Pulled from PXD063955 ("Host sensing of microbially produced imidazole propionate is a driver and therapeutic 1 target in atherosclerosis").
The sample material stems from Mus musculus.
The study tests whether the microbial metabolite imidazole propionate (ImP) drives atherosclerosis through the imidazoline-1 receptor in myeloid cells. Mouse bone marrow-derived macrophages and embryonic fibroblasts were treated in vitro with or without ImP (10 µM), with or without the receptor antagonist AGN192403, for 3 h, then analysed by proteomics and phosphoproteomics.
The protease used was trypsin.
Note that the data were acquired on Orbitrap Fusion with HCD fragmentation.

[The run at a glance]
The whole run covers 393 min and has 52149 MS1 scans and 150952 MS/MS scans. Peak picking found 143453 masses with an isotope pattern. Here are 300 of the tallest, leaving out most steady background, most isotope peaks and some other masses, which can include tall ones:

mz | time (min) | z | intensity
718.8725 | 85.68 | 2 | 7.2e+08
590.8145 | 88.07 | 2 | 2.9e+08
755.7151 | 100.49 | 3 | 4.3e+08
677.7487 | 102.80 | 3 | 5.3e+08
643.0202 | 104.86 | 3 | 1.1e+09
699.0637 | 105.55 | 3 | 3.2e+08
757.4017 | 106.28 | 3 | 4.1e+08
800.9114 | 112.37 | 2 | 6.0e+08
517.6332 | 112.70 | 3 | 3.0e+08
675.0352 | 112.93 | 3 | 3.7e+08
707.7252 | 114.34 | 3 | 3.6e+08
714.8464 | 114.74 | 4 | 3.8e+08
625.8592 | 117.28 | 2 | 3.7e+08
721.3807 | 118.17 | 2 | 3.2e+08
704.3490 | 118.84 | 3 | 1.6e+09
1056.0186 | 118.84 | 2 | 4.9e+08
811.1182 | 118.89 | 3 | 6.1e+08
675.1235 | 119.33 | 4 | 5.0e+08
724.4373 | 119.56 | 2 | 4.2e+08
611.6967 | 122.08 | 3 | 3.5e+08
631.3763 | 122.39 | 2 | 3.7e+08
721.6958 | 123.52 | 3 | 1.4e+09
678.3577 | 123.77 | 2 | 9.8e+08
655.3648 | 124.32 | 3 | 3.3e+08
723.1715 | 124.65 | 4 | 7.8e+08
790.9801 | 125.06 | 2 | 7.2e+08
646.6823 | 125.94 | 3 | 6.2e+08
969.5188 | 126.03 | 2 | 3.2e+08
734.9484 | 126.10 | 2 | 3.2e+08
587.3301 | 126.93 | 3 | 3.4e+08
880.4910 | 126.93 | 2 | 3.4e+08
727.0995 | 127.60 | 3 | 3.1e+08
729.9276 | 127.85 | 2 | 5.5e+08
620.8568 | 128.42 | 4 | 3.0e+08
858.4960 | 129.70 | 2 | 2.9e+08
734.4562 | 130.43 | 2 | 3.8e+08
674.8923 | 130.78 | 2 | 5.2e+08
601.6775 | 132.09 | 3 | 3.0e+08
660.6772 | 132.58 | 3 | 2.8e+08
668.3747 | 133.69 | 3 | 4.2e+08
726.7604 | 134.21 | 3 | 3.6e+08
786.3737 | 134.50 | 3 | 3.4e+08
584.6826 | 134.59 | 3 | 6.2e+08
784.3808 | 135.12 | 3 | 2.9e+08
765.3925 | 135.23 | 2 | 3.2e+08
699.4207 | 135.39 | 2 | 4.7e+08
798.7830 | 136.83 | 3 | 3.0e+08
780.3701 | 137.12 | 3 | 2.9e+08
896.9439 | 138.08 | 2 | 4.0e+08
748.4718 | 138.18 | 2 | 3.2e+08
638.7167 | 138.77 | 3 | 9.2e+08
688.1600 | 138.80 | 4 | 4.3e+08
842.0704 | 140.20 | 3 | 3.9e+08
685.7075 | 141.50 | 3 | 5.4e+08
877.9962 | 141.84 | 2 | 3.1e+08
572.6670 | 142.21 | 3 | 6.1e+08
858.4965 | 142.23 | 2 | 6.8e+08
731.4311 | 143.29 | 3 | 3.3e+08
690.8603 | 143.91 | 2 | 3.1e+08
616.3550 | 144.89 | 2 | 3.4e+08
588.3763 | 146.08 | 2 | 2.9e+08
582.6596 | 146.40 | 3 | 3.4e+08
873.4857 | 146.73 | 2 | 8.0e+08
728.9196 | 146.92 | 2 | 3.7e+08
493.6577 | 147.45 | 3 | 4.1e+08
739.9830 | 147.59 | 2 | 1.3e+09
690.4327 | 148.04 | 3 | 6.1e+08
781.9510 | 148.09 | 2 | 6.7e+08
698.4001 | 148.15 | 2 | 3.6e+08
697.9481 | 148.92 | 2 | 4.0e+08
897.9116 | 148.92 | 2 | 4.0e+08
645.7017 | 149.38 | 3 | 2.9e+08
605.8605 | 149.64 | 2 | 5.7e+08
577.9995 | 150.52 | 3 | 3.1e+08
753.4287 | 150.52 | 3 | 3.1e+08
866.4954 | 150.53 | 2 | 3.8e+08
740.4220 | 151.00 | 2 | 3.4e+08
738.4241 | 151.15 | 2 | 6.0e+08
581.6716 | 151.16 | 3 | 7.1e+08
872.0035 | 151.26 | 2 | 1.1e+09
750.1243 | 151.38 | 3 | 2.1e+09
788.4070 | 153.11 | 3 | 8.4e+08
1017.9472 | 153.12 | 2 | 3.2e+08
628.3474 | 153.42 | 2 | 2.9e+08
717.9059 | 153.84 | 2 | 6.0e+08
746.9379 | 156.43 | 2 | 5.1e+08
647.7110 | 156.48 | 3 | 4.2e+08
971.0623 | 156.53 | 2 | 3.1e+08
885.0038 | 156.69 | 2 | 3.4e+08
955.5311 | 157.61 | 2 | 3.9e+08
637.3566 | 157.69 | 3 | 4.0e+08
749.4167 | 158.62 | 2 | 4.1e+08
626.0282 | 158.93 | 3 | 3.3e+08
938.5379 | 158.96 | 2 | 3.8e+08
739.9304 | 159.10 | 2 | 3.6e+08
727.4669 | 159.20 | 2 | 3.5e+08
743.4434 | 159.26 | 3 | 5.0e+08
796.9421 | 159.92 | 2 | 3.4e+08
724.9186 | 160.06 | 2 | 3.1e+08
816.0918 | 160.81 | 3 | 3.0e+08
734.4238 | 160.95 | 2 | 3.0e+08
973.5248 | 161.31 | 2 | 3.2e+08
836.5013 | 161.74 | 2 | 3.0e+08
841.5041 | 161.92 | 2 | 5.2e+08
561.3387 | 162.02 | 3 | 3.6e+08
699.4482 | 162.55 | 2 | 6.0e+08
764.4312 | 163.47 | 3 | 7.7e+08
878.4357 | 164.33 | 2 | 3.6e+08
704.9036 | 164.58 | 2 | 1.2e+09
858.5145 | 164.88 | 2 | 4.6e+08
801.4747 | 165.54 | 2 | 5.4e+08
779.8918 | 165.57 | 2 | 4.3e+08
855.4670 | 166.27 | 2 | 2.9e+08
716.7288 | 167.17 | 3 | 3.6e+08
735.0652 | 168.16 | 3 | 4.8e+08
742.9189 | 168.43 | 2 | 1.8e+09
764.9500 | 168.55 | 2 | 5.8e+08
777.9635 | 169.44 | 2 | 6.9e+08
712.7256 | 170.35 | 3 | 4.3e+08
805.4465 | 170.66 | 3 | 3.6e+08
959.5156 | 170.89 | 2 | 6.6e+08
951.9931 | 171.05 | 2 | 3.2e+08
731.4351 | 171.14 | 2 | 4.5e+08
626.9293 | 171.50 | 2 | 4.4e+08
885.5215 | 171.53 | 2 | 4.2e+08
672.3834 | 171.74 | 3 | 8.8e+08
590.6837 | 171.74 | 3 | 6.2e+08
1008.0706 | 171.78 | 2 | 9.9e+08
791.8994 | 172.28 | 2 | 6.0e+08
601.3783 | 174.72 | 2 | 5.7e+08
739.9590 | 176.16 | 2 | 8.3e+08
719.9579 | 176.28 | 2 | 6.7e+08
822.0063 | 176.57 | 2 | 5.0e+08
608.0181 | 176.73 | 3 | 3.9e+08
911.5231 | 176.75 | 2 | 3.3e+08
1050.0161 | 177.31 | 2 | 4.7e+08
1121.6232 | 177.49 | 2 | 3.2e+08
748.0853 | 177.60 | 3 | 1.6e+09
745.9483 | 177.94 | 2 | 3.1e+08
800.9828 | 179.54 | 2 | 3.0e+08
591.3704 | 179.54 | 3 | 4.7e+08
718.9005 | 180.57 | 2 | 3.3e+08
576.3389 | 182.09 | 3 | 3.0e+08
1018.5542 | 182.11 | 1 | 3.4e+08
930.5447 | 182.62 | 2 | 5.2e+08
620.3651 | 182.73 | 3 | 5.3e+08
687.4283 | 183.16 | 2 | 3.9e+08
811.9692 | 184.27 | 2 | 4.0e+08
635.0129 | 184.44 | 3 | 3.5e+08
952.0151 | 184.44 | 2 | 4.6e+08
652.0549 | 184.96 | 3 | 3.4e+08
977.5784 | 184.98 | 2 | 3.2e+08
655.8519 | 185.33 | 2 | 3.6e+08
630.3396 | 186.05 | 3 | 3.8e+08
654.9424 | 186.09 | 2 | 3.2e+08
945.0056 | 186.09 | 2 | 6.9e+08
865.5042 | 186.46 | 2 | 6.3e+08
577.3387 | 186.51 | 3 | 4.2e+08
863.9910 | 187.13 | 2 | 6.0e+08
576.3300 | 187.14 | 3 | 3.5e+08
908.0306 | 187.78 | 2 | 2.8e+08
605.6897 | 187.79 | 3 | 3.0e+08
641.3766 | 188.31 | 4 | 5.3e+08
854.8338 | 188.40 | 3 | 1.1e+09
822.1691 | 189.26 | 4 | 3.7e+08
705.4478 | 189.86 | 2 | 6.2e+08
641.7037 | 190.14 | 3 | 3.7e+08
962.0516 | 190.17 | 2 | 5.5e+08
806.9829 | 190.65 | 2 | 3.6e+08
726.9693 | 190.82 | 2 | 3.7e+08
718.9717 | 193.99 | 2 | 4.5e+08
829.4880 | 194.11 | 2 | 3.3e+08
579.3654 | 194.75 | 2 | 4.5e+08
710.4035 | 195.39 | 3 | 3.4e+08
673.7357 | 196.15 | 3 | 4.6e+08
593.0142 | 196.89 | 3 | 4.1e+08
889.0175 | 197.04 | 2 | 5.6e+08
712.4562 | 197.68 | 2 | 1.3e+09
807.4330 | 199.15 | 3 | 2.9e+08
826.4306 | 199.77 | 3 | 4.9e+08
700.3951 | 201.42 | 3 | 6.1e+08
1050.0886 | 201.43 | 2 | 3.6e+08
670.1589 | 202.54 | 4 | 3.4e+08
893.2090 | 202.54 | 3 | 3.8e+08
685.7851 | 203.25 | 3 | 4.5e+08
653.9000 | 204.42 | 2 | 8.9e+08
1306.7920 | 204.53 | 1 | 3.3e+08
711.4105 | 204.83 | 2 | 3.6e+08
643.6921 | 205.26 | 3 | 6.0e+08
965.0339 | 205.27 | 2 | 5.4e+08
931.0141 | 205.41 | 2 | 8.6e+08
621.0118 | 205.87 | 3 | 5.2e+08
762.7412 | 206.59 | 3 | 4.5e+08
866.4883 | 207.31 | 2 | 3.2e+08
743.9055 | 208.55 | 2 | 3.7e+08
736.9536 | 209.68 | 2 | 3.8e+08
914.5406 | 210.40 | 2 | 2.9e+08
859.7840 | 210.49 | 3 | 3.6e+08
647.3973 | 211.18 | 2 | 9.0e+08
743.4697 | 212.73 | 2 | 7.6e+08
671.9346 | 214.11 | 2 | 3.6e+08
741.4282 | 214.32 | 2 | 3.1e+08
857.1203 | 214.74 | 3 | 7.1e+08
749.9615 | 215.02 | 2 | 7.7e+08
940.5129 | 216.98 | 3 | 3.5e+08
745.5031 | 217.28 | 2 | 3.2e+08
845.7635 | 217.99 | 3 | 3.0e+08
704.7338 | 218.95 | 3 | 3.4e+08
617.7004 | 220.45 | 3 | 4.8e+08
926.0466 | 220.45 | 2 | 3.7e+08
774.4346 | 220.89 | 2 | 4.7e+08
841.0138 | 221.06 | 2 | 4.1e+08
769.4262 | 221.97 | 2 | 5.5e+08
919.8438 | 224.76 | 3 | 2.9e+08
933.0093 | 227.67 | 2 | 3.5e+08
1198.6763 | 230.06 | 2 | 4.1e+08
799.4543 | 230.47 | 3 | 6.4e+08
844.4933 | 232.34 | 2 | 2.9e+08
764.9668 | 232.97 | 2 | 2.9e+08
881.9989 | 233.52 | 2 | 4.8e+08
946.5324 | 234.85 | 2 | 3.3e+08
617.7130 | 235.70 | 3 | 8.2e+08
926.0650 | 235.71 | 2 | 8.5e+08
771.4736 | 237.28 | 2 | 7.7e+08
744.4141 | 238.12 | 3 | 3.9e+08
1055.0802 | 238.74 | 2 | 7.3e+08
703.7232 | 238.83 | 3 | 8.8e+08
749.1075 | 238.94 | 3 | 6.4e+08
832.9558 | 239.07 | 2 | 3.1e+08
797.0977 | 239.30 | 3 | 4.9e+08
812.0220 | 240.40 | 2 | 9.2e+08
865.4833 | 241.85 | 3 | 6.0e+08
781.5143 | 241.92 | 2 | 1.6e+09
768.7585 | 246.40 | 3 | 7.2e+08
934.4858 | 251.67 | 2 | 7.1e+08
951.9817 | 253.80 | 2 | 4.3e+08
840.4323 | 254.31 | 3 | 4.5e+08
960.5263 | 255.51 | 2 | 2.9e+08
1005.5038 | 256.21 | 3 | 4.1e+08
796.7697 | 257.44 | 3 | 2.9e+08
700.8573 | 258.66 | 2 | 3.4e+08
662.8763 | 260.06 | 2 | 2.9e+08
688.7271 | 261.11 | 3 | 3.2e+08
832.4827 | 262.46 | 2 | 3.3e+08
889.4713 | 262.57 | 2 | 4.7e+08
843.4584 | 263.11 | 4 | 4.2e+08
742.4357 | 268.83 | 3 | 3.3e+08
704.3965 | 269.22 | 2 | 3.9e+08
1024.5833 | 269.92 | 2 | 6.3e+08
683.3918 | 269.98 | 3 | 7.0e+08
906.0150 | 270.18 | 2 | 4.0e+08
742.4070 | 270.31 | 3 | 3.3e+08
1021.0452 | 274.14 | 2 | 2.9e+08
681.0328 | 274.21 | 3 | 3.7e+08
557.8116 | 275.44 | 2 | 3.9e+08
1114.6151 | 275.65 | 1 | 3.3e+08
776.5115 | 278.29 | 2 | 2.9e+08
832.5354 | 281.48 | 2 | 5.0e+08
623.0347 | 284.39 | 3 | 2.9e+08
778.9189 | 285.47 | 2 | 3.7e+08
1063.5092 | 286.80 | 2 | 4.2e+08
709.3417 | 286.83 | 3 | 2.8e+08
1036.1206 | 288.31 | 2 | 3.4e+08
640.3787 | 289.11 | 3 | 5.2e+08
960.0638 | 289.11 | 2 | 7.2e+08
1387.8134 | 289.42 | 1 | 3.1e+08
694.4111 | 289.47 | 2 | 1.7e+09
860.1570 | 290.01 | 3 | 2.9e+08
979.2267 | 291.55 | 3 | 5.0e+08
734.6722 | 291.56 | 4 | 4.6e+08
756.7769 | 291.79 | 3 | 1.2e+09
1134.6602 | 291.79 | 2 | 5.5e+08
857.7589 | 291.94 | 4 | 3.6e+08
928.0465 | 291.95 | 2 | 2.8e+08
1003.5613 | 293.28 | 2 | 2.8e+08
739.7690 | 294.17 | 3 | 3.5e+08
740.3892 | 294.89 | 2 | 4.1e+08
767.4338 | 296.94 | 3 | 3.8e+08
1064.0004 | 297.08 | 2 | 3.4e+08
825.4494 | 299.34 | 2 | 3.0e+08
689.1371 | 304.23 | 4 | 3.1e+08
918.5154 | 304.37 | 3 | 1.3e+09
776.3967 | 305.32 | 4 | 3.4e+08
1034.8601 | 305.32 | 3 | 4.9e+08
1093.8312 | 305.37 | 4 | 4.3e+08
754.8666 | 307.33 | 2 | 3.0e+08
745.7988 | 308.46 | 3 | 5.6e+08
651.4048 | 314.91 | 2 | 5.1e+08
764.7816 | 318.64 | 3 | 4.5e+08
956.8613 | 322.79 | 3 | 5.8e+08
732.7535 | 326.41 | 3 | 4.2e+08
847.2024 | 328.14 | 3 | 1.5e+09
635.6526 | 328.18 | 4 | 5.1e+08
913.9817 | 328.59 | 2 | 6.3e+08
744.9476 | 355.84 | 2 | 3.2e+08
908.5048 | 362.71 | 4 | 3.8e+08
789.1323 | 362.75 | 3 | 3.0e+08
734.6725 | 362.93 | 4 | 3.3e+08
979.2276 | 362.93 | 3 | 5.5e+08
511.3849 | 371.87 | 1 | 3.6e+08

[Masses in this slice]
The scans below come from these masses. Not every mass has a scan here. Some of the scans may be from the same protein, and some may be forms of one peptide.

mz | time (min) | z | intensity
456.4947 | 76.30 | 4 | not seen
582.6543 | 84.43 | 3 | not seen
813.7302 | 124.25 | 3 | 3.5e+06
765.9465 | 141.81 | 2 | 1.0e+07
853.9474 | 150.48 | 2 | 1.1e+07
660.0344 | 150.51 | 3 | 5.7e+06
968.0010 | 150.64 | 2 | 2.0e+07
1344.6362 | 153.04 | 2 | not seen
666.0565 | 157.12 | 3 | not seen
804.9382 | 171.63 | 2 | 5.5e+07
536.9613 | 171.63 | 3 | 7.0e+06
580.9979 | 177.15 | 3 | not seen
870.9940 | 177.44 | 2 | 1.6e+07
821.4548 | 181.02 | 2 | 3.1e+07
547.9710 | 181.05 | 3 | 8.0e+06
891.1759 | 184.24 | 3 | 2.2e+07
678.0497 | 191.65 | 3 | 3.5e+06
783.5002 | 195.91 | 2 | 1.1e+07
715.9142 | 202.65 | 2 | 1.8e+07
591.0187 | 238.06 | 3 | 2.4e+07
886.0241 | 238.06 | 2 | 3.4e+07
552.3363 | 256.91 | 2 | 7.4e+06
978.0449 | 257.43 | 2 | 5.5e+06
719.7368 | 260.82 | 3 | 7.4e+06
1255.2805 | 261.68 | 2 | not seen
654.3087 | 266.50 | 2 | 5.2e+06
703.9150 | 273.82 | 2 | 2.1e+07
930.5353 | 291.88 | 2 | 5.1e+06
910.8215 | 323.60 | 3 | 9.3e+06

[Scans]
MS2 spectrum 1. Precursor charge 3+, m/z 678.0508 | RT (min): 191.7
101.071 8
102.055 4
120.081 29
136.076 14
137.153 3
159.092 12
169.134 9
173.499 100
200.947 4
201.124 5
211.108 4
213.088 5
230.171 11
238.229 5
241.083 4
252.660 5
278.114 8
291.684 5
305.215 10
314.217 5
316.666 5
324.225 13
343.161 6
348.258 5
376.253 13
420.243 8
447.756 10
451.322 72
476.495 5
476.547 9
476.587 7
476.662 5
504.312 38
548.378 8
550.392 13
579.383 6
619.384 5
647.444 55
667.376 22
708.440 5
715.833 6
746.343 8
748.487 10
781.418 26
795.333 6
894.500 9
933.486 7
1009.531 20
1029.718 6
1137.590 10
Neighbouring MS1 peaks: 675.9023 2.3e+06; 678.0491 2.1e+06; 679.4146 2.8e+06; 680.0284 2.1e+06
What each peak is: y1 = 451.322, y2 = 550.392, y3 = 647.444, y3++ = 324.225, y4 = 748.487, b1 = 376.253, b2 = 504.312, b3 = 667.376, b4 = 781.418, b5 = 894.500, b6 = 1009.531, b7 = 1137.590, a1 = 348.258, YN internal = 278.114, NLD internal = 343.161, immonium Q = 101.071, immonium F = 120.081, immonium Y = 136.076, intact tag = 305.215
Candidates:
- [+304.2071]-AQYNLDQFTPVK[+304.2071] 99%

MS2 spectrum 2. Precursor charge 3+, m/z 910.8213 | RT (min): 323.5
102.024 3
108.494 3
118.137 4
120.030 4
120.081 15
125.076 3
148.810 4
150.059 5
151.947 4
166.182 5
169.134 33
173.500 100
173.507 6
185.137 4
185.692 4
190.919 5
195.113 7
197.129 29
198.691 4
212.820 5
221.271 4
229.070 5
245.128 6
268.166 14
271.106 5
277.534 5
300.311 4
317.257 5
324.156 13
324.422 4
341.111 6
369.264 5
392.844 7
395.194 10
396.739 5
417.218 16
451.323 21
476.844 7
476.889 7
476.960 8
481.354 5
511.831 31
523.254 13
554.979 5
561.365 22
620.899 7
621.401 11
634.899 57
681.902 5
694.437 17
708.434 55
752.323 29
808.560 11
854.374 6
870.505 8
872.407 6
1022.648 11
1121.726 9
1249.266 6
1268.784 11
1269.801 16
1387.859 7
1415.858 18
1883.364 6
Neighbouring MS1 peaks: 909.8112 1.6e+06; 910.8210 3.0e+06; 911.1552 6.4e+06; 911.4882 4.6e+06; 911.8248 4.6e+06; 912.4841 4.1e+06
What each peak is: y1 = 150.059, y4 = 417.218, b1++ = 369.264, b2 = 808.560, b4 = 1022.648, b4++ = 511.831, b5 = 1121.726, b5++ = 561.365, b6 = 1268.784, b6++ = 634.899, b7 = 1415.858, b7++ = 708.434, a7 = 1387.859, PVA internal = 268.166, PPE internal = 324.156, PPEA internal = 395.194, PPEAQ internal = 523.254, immonium F = 120.081
Candidates:
- [+304.2071]-K[+304.2071]AVDVFFPPEAQNDFPVAM 90%

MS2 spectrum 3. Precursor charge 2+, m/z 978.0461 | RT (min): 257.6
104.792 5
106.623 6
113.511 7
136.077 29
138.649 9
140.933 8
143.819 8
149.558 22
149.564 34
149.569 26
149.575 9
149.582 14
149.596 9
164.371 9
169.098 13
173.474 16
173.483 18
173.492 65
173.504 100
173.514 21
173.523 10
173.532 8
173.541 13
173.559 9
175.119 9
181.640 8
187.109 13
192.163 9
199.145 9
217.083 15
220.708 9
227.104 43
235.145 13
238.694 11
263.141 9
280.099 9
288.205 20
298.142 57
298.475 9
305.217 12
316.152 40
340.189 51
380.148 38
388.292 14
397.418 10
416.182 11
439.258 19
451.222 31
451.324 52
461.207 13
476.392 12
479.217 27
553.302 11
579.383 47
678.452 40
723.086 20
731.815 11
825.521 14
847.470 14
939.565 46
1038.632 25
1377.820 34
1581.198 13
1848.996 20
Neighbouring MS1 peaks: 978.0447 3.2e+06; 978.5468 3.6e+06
What each peak is: y1 = 451.324, y2 = 579.383, y3 = 678.452, y4 = 825.521, y5 = 939.565, y6 = 1038.632, y9 = 1377.820, b2 = 187.109, b3 = 316.152, b4 = 479.217, b2-H2O = 169.098, b3-H2O = 298.142, b4-H2O = 461.207, a4 = 451.222, PEI internal = 340.189, SEY internal = 380.148, VPEI internal = 439.258, PEIVN internal = 553.302, immonium Y = 136.077, intact tag = 305.217
Candidates:
- VSEYVPEIVNFVQK[+304.2071] 99%

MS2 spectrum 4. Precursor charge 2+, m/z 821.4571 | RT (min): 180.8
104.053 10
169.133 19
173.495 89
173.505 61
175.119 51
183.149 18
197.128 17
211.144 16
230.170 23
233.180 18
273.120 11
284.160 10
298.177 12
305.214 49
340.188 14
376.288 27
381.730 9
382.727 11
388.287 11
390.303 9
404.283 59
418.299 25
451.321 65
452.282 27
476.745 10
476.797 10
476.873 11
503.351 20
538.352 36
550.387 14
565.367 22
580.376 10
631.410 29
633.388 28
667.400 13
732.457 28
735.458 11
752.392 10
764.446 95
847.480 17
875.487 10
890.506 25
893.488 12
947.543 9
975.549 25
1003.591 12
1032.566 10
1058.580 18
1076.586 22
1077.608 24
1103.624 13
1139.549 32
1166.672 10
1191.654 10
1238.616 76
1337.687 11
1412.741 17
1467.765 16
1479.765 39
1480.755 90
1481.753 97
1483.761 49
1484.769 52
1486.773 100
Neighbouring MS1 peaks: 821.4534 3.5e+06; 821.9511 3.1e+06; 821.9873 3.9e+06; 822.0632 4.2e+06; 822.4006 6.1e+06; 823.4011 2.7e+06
What each peak is: y1 = 175.119, y6 = 752.392, y10 = 1139.549, y11 = 1238.616, b1 = 404.283, b2 = 503.351, b4 = 631.410, b6 = 890.506, b7 = 1003.591, b11 = 1467.765, y2-NH3 = 273.120, a1 = 376.288, immonium M = 104.053, intact tag = 305.214
Candidates:
- [+304.2071]-VVGAMQLYSVDR 90%

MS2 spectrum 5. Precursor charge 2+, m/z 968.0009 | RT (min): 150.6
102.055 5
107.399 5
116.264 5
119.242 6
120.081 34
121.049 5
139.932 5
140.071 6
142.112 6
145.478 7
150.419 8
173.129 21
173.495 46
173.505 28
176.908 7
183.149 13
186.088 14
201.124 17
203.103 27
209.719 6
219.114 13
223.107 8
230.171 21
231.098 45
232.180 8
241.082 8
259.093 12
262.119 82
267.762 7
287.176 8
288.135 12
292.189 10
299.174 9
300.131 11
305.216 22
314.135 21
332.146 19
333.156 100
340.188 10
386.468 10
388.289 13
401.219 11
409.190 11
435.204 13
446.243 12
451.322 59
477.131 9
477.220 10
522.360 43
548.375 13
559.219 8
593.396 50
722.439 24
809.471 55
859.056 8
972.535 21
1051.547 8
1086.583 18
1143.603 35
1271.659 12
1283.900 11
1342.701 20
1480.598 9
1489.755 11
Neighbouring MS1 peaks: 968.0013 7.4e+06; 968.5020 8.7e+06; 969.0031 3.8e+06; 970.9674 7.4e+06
What each peak is: y1 = 451.322, y2 = 522.360, y3 = 593.396, y4 = 722.439, y5 = 809.471, y6 = 972.535, y7 = 1086.583, y8 = 1143.603, y9 = 1271.659, y10 = 1342.701, y11 = 1489.755, b2 = 262.119, b3 = 333.156, b4 = 446.243, NA internal = 186.088, FA internal = 219.114, NAL internal = 299.174, QGN internal = 300.131, immonium E = 102.055, immonium F = 120.081, intact tag = 305.216
Candidates:
- FNALFAQGNYSEAAK[+304.2071] 99%

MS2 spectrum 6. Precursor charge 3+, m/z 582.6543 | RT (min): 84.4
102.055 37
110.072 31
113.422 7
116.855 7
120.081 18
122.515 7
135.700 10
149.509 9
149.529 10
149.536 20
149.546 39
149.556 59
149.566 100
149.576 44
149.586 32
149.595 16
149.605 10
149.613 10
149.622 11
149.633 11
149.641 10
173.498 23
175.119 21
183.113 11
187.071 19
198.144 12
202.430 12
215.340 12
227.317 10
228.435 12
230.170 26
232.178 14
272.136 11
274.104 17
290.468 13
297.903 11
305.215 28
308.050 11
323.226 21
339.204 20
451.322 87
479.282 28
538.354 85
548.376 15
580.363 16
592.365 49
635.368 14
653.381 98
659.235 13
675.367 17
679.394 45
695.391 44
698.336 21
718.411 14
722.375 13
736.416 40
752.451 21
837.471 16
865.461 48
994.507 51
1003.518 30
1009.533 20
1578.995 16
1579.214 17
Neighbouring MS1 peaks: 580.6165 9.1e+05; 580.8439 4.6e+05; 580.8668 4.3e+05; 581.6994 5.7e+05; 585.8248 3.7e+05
What each peak is: y1 = 451.322, y2 = 538.354, y3 = 653.381, y4 = 752.451, b2 = 479.282, b3 = 592.365, b4 = 679.394, b5 = 736.416, b6 = 865.461, b7 = 994.507, y3-H2O = 635.368, b5-H2O = 718.411, a6 = 837.471, SGE internal = 274.104, immonium E = 102.055, intact tag = 305.215
Candidates:
- [+304.2071]-SSLSGEEVDSK[+304.2071] 99%

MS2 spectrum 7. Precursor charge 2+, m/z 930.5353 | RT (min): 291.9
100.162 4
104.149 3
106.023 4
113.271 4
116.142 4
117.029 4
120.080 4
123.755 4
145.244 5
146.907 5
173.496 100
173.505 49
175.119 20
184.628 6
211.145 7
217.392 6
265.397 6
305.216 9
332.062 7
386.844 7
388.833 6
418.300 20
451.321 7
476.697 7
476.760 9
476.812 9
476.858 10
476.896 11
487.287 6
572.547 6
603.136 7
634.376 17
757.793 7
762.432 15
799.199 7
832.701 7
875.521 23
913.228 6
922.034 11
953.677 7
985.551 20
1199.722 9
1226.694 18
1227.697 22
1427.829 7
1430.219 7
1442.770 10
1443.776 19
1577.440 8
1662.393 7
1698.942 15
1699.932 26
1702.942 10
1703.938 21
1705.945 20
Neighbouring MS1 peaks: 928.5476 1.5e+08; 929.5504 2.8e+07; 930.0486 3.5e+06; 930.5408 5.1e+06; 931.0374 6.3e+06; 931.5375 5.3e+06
What each peak is: y1 = 175.119, y8 = 985.551, y10 = 1226.694, y12 = 1442.770, b1 = 418.300, b3 = 634.376, b4 = 762.432, b5 = 875.521, intact tag = 305.216, y10 isotope = 1227.697
Candidates:
- [+304.2071]-LTDQLPLIIVC[+57.0215]DR 90%

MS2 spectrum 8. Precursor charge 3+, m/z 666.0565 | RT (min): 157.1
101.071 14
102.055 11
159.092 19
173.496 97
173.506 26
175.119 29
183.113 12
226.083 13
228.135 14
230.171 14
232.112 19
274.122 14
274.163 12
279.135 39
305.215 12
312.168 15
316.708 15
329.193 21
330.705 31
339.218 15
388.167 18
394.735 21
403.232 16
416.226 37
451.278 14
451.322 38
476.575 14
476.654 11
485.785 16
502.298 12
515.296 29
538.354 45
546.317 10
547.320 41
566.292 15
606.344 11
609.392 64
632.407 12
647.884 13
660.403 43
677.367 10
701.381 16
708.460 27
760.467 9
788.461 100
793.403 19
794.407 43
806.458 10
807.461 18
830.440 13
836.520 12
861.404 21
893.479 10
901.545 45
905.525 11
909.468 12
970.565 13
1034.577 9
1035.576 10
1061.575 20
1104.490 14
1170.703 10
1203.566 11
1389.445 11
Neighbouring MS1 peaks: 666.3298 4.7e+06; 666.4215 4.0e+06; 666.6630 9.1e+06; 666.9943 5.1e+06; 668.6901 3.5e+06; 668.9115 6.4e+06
What each peak is: y1 = 451.322, y2 = 538.354, y3 = 609.392, y4 = 708.460, y5 = 836.520, b2 = 547.320, b3 = 660.403, b4 = 788.461, b5 = 901.545, b6 = 1061.575, a3 = 632.407, a4 = 760.467, C[+57.0215]VQ internal = 388.167, immonium Q = 101.071, intact tag = 305.215
Candidates:
- [+304.2071]-QNLQIC[+57.0215]VQVASK[+304.2071] 99%

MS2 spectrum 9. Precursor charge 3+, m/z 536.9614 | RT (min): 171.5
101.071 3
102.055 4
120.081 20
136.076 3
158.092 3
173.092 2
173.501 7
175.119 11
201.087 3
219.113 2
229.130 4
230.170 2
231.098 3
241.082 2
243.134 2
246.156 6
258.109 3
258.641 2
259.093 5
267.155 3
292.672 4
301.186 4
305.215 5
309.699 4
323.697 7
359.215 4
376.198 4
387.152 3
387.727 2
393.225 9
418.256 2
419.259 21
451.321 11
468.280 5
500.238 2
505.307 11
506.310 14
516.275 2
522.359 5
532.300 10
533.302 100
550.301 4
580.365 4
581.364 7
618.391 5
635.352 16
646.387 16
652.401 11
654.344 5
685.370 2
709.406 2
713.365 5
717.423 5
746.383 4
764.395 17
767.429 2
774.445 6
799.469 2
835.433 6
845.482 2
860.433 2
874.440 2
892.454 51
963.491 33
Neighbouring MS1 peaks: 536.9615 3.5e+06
What each peak is: y1 = 175.119, y2 = 246.156, y3 = 393.225, y4 = 506.310, y5 = 635.352, y6 = 764.395, y7 = 835.433, y8 = 892.454, y9 = 963.491, b1 = 419.259, b2 = 533.302, b3 = 646.387, b4 = 717.423, b5 = 774.445, b6 = 845.482, y1-NH3 = 158.092, y2-NH3 = 229.130, y3-NH3 = 376.198, y6-H2O = 746.383, y8-H2O = 874.440, b2-NH3 = 516.275, a2 = 505.307, a3 = 618.391, AE-CO internal = 173.092, AE internal = 201.087, FA internal = 219.113, EE-CO internal = 231.098, EE-H2O internal = 241.082, EL internal = 243.134, GAE internal = 258.109, EE internal = 259.093, GAEE internal = 387.152, immonium E = 102.055, immonium F = 120.081, intact tag = 305.215
Candidates:
- [+304.2071]-NNLAGAEELFAR 99%

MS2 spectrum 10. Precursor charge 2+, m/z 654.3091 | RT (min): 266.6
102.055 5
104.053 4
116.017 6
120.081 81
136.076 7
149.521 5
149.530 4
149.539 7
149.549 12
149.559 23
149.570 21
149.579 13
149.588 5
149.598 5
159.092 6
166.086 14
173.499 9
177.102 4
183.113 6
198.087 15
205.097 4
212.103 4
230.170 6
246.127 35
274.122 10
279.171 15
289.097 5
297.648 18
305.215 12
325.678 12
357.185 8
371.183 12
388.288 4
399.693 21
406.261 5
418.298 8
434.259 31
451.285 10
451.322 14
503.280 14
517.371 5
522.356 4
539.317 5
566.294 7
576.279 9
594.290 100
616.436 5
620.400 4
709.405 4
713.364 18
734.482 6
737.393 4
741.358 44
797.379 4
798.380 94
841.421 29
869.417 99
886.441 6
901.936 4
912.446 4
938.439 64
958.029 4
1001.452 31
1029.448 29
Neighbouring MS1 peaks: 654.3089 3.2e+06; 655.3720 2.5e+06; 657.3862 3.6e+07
What each peak is: y1 = 166.086, y2 = 279.171, b1 = 434.259, b2 = 594.290, b3 = 741.358, b4 = 798.380, b5 = 869.417, b6 = 1029.448, b2-H2O = 576.279, a1 = 406.261, a2 = 566.294, a3 = 713.364, a5 = 841.421, a6 = 1001.452, FG-CO internal = 177.102, FG internal = 205.097, C[+57.0215]L-CO internal = 246.127, C[+57.0215]L internal = 274.122, GAC[+57.0215] internal = 289.097, immonium E = 102.055, immonium F = 120.081, intact tag = 305.215
Candidates:
- [+304.2071]-EC[+57.0215]FGAC[+57.0215]LF 99%

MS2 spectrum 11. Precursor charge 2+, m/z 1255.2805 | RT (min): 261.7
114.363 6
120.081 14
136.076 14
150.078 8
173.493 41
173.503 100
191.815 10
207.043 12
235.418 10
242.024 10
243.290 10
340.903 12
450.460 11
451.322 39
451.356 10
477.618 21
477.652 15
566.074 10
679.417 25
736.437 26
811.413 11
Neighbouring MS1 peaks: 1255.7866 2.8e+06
What each peak is: nothing assigned
Candidates: unidentified

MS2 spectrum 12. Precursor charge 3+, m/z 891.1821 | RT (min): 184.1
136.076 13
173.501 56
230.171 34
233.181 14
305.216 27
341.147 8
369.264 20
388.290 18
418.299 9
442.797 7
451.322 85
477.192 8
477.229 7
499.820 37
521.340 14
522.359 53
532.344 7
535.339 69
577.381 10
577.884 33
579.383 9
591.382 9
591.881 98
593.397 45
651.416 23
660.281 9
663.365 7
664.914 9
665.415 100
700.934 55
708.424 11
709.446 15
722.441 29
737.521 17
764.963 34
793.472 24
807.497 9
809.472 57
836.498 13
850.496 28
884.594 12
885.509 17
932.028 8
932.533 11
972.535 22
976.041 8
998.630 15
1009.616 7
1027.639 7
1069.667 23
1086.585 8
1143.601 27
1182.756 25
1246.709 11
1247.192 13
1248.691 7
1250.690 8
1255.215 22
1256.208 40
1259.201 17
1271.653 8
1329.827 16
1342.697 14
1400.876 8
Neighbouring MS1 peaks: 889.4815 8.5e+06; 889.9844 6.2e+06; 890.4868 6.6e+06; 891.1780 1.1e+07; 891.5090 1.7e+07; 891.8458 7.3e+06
Compared with scan 5, the neutral mass is about 736.54 Da heavier. Shared peaks include scan 5's y3, y4, y5, y6, y7, y8, y9 and y10. Moved by the same mass: that scan's b4 to 1182.756 (b5 here).
What each peak is: y1 = 451.322, y2 = 522.359, y3 = 593.397, y4 = 722.441, y5 = 809.472, y6 = 972.535, y7 = 1086.585, y8 = 1143.601, y9 = 1271.653, y10 = 1342.697, b1 = 737.521, b1++ = 369.264, b2 = 884.594, b2++ = 442.797, b3 = 998.630, b3++ = 499.820, b4 = 1069.667, b4++ = 535.339, b5 = 1182.756, b5++ = 591.881, b6 = 1329.827, b6++ = 665.415, b7++ = 700.934, b8++ = 764.963, b9++ = 793.472, b10++ = 850.496, b11++ = 932.028, parent-NH3+++ = 885.509, immonium Y = 136.076, intact tag = 305.216, b11++ isotope = 932.533
Candidates:
- [+304.2071]-K[+304.2071]FNALFAQGNYSEAAK[+304.2071] 90%

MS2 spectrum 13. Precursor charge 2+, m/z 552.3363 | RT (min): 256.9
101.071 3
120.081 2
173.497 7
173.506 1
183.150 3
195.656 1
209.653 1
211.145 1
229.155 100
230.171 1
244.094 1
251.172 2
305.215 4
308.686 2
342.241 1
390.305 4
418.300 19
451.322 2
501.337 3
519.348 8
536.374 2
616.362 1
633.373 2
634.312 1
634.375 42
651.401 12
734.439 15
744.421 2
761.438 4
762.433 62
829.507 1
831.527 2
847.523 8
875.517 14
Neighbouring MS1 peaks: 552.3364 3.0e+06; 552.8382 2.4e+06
Compared with scan 7, this peptide measures about 756.40 Da lighter. Shared peaks include scan 7's b1, b3, b4 and b5. Moved by the same mass: that scan's y8 to 229.155 (y2 here).
What each peak is: y2 = 229.155, y3 = 342.241, b1 = 418.300, b2 = 519.348, b3 = 634.375, b4 = 762.433, b5 = 875.517, y2-H2O = 211.145, b2-H2O = 501.337, b3-H2O = 616.362, b4-H2O = 744.421, a1 = 390.305, a4 = 734.439, a5 = 847.523, DQ internal = 244.094, immonium Q = 101.071, intact tag = 305.215
Candidates:
- [+304.2071]-LTDQLPL 95%

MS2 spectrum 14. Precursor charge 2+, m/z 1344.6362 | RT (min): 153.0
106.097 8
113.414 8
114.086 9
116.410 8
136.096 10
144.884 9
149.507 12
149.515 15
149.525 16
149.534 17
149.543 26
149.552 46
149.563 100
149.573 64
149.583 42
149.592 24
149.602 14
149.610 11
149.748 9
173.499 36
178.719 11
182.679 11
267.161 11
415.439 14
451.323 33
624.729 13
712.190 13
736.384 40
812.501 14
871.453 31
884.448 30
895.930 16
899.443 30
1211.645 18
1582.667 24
What each peak is: y1 = 451.323, y5 = 884.448, b4 = 736.384, b5 = 899.443, a5 = 871.453
Candidates:
- [+304.2071]-ESTNYPGDYTLC[+57.0215]VSC[+57.0215]EGK[+304.2071] 60%

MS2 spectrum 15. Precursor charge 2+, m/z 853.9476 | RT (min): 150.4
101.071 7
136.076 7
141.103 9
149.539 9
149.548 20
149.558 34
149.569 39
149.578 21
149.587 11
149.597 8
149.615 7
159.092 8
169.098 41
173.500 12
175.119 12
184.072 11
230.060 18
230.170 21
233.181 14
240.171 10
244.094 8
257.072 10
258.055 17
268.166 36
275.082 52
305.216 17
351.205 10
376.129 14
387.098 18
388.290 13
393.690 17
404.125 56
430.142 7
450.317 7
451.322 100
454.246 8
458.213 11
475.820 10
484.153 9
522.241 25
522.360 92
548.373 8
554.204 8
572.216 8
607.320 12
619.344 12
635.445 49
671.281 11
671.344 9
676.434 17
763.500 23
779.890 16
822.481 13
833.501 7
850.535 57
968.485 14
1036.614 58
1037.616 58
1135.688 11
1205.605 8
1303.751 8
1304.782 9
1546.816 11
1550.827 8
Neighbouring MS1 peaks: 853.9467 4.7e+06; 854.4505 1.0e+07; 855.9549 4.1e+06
What each peak is: y1 = 451.322, y2 = 522.360, y3 = 635.445, y4 = 763.500, y5 = 850.535, y6 = 1036.614, y7 = 1135.688, b2 = 275.082, b3 = 404.125, b5 = 572.216, b6 = 671.281, y5-NH3 = 833.501, b2-H2O = 257.072, b2-NH3 = 258.055, b3-NH3 = 387.098, b4-NH3 = 484.153, b5-H2O = 554.204, a3 = 376.129, PA-CO internal = 141.103, PA internal = 169.098, NE internal = 244.094, PAV internal = 268.166, PAVW internal = 454.246, immonium Q = 101.071, immonium W = 159.092, intact tag = 305.216, y6 isotope = 1037.616
Candidates:
- C[+57.0215]NEPAVWSQLAK[+304.2071] 99%

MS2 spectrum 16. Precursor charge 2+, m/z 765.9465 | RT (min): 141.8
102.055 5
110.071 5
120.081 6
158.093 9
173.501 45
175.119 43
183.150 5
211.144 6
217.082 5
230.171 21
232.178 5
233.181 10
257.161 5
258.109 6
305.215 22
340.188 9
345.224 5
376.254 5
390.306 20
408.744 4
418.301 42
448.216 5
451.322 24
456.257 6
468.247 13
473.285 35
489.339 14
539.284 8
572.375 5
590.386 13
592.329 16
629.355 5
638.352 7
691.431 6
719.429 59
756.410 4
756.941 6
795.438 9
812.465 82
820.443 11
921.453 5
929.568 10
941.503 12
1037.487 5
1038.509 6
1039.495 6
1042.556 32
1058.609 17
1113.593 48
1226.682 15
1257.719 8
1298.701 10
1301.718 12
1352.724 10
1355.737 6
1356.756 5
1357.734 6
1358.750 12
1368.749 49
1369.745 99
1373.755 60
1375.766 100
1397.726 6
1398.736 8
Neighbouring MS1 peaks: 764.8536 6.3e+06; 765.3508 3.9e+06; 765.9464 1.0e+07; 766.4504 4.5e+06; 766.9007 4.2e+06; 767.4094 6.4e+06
What each peak is: y1 = 175.119, y3 = 345.224, y4 = 473.285, y7 = 812.465, y8 = 941.503, y9 = 1042.556, y10 = 1113.593, b1 = 418.301, b2 = 489.339, b3 = 590.386, b4 = 719.429, b6 = 929.568, b7 = 1058.609, b9 = 1257.719, y1-NH3 = 158.093, y2-NH3 = 257.161, y4-NH3 = 456.257, y7-NH3 = 795.438, b3-H2O = 572.375, a1 = 390.306, a4 = 691.431, parent-H2O++ = 756.941, PL-CO internal = 183.150, PL internal = 211.144, EQ internal = 258.109, EPL internal = 340.188, PLEQ internal = 468.247, PLEQA internal = 539.284, PLEQAV internal = 638.352, immonium E = 102.055, intact tag = 305.215
Candidates:
- [+304.2071]-LATEPLEQAVR 99%

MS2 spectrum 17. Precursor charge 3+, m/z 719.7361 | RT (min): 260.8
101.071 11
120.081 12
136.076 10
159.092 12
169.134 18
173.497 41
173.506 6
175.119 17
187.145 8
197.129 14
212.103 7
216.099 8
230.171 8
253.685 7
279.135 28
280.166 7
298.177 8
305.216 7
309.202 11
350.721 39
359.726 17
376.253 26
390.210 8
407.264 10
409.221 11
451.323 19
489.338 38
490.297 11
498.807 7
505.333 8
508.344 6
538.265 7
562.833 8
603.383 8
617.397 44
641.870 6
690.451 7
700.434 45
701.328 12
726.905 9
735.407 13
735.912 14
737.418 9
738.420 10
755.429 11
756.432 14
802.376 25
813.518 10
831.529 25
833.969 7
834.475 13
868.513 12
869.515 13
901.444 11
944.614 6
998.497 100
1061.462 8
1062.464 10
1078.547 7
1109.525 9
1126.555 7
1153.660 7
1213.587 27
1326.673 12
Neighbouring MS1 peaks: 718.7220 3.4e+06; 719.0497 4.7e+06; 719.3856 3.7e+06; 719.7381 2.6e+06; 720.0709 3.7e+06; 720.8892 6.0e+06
What each peak is: y1 = 175.119, y3 = 409.221, y4 = 538.265, y5 = 701.328, y6 = 802.376, y7 = 901.444, y8 = 998.497, y9 = 1126.555, y10 = 1213.587, y11 = 1326.673, b1 = 376.253, b2 = 489.338, b3 = 617.397, b5 = 831.529, b6 = 944.614, y9-NH3 = 1109.525, b4-H2O = 700.434, b5-H2O = 813.518, PV-CO internal = 169.134, PV internal = 197.129, SQ internal = 216.099, PVT-H2O internal = 280.166, PVT internal = 298.177, immonium Q = 101.071, immonium Y = 136.076, intact tag = 305.216
Candidates:
- [+304.2071]-ALQTILSQPVTYEAYR 99%

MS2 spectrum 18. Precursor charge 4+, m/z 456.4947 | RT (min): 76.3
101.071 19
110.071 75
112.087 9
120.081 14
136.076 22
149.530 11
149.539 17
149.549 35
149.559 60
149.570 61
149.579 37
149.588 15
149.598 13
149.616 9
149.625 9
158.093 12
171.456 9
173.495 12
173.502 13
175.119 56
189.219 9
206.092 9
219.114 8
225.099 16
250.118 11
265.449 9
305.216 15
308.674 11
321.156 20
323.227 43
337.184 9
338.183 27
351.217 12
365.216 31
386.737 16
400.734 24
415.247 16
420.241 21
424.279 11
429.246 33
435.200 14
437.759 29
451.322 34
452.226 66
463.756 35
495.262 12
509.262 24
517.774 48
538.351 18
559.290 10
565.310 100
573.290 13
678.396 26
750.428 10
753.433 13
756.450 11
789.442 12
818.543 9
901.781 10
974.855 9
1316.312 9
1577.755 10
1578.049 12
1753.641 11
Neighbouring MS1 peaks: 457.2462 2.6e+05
What each peak is: y1 = 175.119, y2 = 338.183, y3 = 452.226, y4 = 565.310, y5 = 678.396, b3++ = 308.674, b4++ = 365.216, b5++ = 400.734, b6++ = 429.246, b7++ = 509.262, b8++ = 573.290, y1-NH3 = 158.093, y2-NH3 = 321.156, y3-NH3 = 435.200, b6-H2O++ = 420.241, immonium Q = 101.071, immonium H = 110.071, immonium R-NH3 = 112.087, immonium Y = 136.076, intact tag = 305.216
Candidates:
- [+304.2071]-HSSLAGC[+57.0215]QIINYR 99%

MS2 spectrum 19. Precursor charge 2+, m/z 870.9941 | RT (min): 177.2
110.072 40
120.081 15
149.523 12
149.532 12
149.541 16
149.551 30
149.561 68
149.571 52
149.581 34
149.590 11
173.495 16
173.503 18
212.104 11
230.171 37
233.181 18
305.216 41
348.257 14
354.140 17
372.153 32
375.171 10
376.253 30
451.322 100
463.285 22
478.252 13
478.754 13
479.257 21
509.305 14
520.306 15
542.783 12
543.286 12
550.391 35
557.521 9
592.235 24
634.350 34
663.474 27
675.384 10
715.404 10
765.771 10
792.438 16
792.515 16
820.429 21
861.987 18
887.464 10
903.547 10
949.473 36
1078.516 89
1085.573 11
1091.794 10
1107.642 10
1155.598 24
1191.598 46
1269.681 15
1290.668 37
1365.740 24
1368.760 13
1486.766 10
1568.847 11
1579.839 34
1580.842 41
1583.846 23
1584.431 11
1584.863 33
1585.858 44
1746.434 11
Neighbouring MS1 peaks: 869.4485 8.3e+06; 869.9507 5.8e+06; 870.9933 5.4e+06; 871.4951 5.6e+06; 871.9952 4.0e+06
What each peak is: y1 = 451.322, y2 = 550.391, y3 = 663.474, y4 = 792.515, y6 = 1107.642, y9 = 1365.740, b1 = 376.253, b2 = 463.285, b3 = 520.306, b4 = 634.350, b5 = 820.429, b6 = 949.473, b7 = 1078.516, b8 = 1191.598, b9 = 1290.668, y5-H2O = 903.547, a1 = 348.257, a5 = 792.438, parent-H2O++ = 861.987, intact tag = 305.216
Candidates:
- [+304.2071]-ASGNWEELVK[+304.2071] 99%

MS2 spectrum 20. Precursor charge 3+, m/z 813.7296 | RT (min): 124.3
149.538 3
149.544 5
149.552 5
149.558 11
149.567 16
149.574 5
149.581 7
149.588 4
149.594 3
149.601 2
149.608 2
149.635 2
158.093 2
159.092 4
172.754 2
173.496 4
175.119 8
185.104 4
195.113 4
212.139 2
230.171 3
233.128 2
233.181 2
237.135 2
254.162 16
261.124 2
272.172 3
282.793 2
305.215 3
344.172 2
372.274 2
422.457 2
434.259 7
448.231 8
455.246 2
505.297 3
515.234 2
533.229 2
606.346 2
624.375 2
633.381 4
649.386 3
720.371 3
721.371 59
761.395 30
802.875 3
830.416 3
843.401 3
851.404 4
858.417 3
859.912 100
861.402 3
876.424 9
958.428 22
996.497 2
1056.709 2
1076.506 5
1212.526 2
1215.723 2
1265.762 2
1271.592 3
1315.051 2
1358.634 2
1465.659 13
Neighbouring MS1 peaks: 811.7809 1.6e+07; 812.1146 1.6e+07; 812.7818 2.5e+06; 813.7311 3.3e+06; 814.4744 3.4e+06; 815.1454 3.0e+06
What each peak is: y1 = 175.119, y3 = 448.231, y6 = 761.395, y7 = 876.424, y9 = 1076.506, y12 = 1465.659, y14++ = 859.912, b1 = 434.259, b2 = 505.297, b3 = 606.346, b4 = 721.371, y1-NH3 = 158.093, y2-NH3 = 344.172, y7-H2O = 858.417, y13-NH3++ = 802.875, y14-NH3++ = 851.404, PY-CO internal = 233.128, PR internal = 254.162, PY internal = 261.124, immonium W = 159.092, intact tag = 305.215
Candidates:
- [+304.2071]-EATDPRPYEAEN[+0.9840]AIESWR 99%

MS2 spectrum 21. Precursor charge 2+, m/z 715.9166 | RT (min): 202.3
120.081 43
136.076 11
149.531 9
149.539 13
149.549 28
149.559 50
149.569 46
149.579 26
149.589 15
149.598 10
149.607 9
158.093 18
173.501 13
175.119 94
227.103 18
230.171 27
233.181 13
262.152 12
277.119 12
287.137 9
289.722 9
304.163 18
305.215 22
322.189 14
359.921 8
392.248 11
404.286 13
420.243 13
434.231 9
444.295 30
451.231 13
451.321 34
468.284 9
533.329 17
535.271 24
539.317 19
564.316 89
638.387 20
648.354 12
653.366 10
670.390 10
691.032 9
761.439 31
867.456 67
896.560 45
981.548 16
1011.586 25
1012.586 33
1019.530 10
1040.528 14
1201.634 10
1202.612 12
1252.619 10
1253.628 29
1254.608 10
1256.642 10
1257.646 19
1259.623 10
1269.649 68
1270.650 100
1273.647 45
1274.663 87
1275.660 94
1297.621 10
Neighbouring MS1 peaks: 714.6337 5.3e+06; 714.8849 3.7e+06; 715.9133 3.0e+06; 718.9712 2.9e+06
What each peak is: y1 = 175.119, y4 = 444.295, y6 = 670.390, y8 = 896.560, y9 = 1011.586, b1 = 420.243, b2 = 535.271, b3 = 648.354, b4 = 761.439, y1-NH3 = 158.093, y6-NH3 = 653.366, a1 = 392.248, intact tag = 305.215
Candidates:
- [+304.2071]-DDILPELGVR 99%

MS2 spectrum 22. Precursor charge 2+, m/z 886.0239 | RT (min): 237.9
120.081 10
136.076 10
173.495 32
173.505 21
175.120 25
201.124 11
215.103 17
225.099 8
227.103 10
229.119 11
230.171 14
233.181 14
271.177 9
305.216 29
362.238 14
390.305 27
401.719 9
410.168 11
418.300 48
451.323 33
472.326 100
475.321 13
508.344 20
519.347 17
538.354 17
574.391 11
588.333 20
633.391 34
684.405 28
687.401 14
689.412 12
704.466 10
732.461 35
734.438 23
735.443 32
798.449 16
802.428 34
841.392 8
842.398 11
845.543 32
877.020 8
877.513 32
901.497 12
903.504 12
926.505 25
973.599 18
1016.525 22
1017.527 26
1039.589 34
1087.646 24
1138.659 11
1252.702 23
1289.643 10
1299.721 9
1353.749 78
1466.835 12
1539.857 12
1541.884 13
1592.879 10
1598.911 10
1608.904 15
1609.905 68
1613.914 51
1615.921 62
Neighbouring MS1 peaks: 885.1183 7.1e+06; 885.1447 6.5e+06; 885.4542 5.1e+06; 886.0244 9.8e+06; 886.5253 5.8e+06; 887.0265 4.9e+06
What each peak is: y1 = 175.120, y4 = 472.326, y6 = 684.405, y7 = 798.449, y8 = 926.505, y9 = 1039.589, y10 = 1138.659, y11 = 1252.702, y12 = 1353.749, b1 = 418.300, b2 = 519.347, b3 = 633.391, b4 = 732.461, b5 = 845.543, b6 = 973.599, b7 = 1087.646, b9 = 1299.721, y2-NH3 = 271.177, a1 = 390.305, a4 = 704.466, parent-H2O++ = 877.020, parent-NH3++ = 877.513, DL-CO internal = 201.124, DL internal = 229.119, intact tag = 305.216
Candidates:
- [+304.2071]-ITNVLQNPDLALR 99%

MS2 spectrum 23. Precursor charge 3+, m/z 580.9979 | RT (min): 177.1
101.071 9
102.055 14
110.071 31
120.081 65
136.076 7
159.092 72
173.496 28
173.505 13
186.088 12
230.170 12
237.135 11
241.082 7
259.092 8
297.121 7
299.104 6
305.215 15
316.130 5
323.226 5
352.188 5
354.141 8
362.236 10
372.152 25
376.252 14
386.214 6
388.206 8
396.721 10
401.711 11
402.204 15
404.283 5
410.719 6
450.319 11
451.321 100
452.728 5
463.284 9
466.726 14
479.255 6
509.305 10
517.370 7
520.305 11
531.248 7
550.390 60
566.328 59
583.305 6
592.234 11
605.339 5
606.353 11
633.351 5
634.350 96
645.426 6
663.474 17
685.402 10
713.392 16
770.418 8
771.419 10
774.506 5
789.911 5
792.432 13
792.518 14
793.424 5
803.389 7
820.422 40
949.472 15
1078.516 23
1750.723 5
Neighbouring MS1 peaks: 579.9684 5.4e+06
The same neutral mass as scan 19, in a different charge state and at about the same time. Recurring here: scan 19's b4, b5, b6, b7, y1, y2, y3 and y4.
What each peak is: y1 = 451.321, y2 = 550.390, y3 = 663.474, y4 = 792.518, b1 = 376.252, b2 = 463.284, b3 = 520.305, b4 = 634.350, b5 = 820.422, b6 = 949.472, b7 = 1078.516, y4-H2O = 774.506, a4 = 606.353, a5 = 792.432, EE-H2O internal = 241.082, EE internal = 259.092, WE internal = 316.130, immonium E = 102.055, immonium W = 159.092, intact tag = 305.215
Candidates:
- [+304.2071]-ASGNWEELVK[+304.2071] 99%

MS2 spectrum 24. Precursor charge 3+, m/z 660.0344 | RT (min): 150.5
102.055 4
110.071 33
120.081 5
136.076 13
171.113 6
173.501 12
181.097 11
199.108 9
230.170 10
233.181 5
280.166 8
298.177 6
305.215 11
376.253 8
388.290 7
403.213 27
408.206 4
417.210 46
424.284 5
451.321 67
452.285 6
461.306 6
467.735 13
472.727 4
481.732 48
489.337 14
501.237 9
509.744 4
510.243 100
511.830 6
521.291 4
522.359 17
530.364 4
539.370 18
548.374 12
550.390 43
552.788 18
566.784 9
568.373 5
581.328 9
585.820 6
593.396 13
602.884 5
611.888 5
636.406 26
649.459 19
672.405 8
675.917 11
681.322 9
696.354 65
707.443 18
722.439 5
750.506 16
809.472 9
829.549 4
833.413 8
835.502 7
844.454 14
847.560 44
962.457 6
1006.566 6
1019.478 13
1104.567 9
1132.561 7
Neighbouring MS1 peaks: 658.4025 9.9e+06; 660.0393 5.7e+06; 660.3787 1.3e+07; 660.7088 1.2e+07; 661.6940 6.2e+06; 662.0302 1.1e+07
Relative to scan 5, this peptide measures about 43.09 Da heavier. The peaks in common include that scan's y1, y2, y3, y4 and y5. Shifted by that mass: that scan's b3 to 376.253 (b1 here), b4 to 489.337 (b2 here).
What each peak is: y1 = 451.321, y2 = 522.359, y3 = 593.396, y4 = 722.439, y5 = 809.472, b1 = 376.253, b2 = 489.337, b3 = 636.406, b4 = 707.443, b5 = 835.502, b7 = 1006.566, immonium E = 102.055, immonium F = 120.081, immonium Y = 136.076, intact tag = 305.215
Candidates:
- [+304.2071]-ALFAQGNYSEAAK[+304.2071] 99%

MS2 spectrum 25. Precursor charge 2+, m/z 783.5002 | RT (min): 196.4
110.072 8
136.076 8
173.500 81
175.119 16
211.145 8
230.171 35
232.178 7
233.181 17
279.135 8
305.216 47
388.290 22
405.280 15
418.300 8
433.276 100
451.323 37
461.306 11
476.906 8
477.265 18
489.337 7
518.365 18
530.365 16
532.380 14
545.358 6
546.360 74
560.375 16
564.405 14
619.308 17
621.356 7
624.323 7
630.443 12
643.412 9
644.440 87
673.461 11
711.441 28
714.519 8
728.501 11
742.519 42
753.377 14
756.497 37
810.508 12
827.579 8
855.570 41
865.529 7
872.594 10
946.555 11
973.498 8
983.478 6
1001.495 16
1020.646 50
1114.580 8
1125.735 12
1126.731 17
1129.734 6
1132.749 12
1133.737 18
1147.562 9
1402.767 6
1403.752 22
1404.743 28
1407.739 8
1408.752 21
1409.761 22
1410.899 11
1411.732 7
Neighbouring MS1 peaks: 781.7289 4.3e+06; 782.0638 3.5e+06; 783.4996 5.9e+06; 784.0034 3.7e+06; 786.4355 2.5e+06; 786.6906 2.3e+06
What each peak is: y2 = 279.135, y3 = 711.441, y4 = 810.508, y6 = 1020.646, y7 = 1133.737, b1 = 433.276, b2 = 546.360, b3 = 643.412, b4 = 756.497, b5 = 855.570, b6++ = 644.440, a1 = 405.280, a2 = 518.365, a4 = 728.501, PLVK[+304.2071] internal = 742.519, immonium Y = 136.076, intact tag = 305.216
Candidates:
- [+304.2071]-QLPLVK[+304.2071]PY 98%

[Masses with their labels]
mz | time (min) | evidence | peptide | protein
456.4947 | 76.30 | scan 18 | [+304.2071]-HSSLAGC[+57.0215]QIINYR | Cltc
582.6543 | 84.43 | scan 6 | [+304.2071]-SSLSGEEVDSK[+304.2071] | Cars1
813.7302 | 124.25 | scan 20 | [+304.2071]-EATDPRPYEAEN[+0.9840]AIESWR | Capza2
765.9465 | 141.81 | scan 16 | [+304.2071]-LATEPLEQAVR | Cars1
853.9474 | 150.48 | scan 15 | C[+57.0215]NEPAVWSQLAK[+304.2071] | Cltc
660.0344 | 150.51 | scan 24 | [+304.2071]-ALFAQGNYSEAAK[+304.2071] | Cltc
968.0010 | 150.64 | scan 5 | FNALFAQGNYSEAAK[+304.2071] | Cltc
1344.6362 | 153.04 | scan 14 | [+304.2071]-ESTNYPGDYTLC[+57.0215]VSC[+57.0215]EGK[+304.2071] (uncertain) | Csk, if the peptide is right
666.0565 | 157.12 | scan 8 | [+304.2071]-QNLQIC[+57.0215]VQVASK[+304.2071] | Cltc
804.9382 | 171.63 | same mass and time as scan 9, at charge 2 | [+304.2071]-NNLAGAEELFAR | Cltc
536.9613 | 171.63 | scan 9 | [+304.2071]-NNLAGAEELFAR | Cltc
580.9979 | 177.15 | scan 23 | [+304.2071]-ASGNWEELVK[+304.2071] | Cltc
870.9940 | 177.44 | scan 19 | [+304.2071]-ASGNWEELVK[+304.2071] | Cltc
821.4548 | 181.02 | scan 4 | [+304.2071]-VVGAMQLYSVDR | Cltc
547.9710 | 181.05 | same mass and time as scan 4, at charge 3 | [+304.2071]-VVGAMQLYSVDR | Cltc
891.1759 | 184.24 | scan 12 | [+304.2071]-K[+304.2071]FNALFAQGNYSEAAK[+304.2071] | Cltc
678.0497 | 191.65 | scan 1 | [+304.2071]-AQYNLDQFTPVK[+304.2071] | Capza2
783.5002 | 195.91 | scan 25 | [+304.2071]-QLPLVK[+304.2071]PY | Cltc
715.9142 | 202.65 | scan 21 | [+304.2071]-DDILPELGVR | Cars1
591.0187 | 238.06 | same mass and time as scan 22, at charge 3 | [+304.2071]-ITNVLQNPDLALR | Cltc
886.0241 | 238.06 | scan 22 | [+304.2071]-ITNVLQNPDLALR | Cltc
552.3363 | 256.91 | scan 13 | [+304.2071]-LTDQLPL | Cltc
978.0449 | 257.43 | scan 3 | VSEYVPEIVNFVQK[+304.2071] | Cars1
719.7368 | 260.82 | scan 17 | [+304.2071]-ALQTILSQPVTYEAYR | Bcl2l13
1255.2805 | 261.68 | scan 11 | unassigned | -
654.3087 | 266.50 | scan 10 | [+304.2071]-EC[+57.0215]FGAC[+57.0215]LF | Cltc
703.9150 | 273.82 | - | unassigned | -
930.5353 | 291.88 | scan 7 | [+304.2071]-LTDQLPLIIVC[+57.0215]DR | Cltc
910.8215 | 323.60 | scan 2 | [+304.2071]-K[+304.2071]AVDVFFPPEAQNDFPVAM | Cltc

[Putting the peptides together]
- Scans 1 and 20: 2 peptides of F-actin-capping protein subunit alpha-2 (Capza2, P47754). These scans cover residues 55-66 and 104-121 of its 286 residues.
- Scans 2, 4, 5, 7, 8, 9, 10, 12, 13, 15, 18, 19, 22, 23, 24 and 25: 15 peptides of Clathrin heavy chain 1 (Cltc, Q68FD5). These scans cover residues 145-157, 177-188, 246-264, 338-350, 355-382, 677-688, 768-780, 1102-1113, 1146-1155, 1444-1451 and 1564-1571 of its 1675 residues.
- Scans 3, 6, 16 and 21: 4 peptides of Cysteine--tRNA ligase, cytoplasmic (Cars1, Q9ER72). These scans cover residues 244-265, 324-337 and 702-711 of its 831 residues.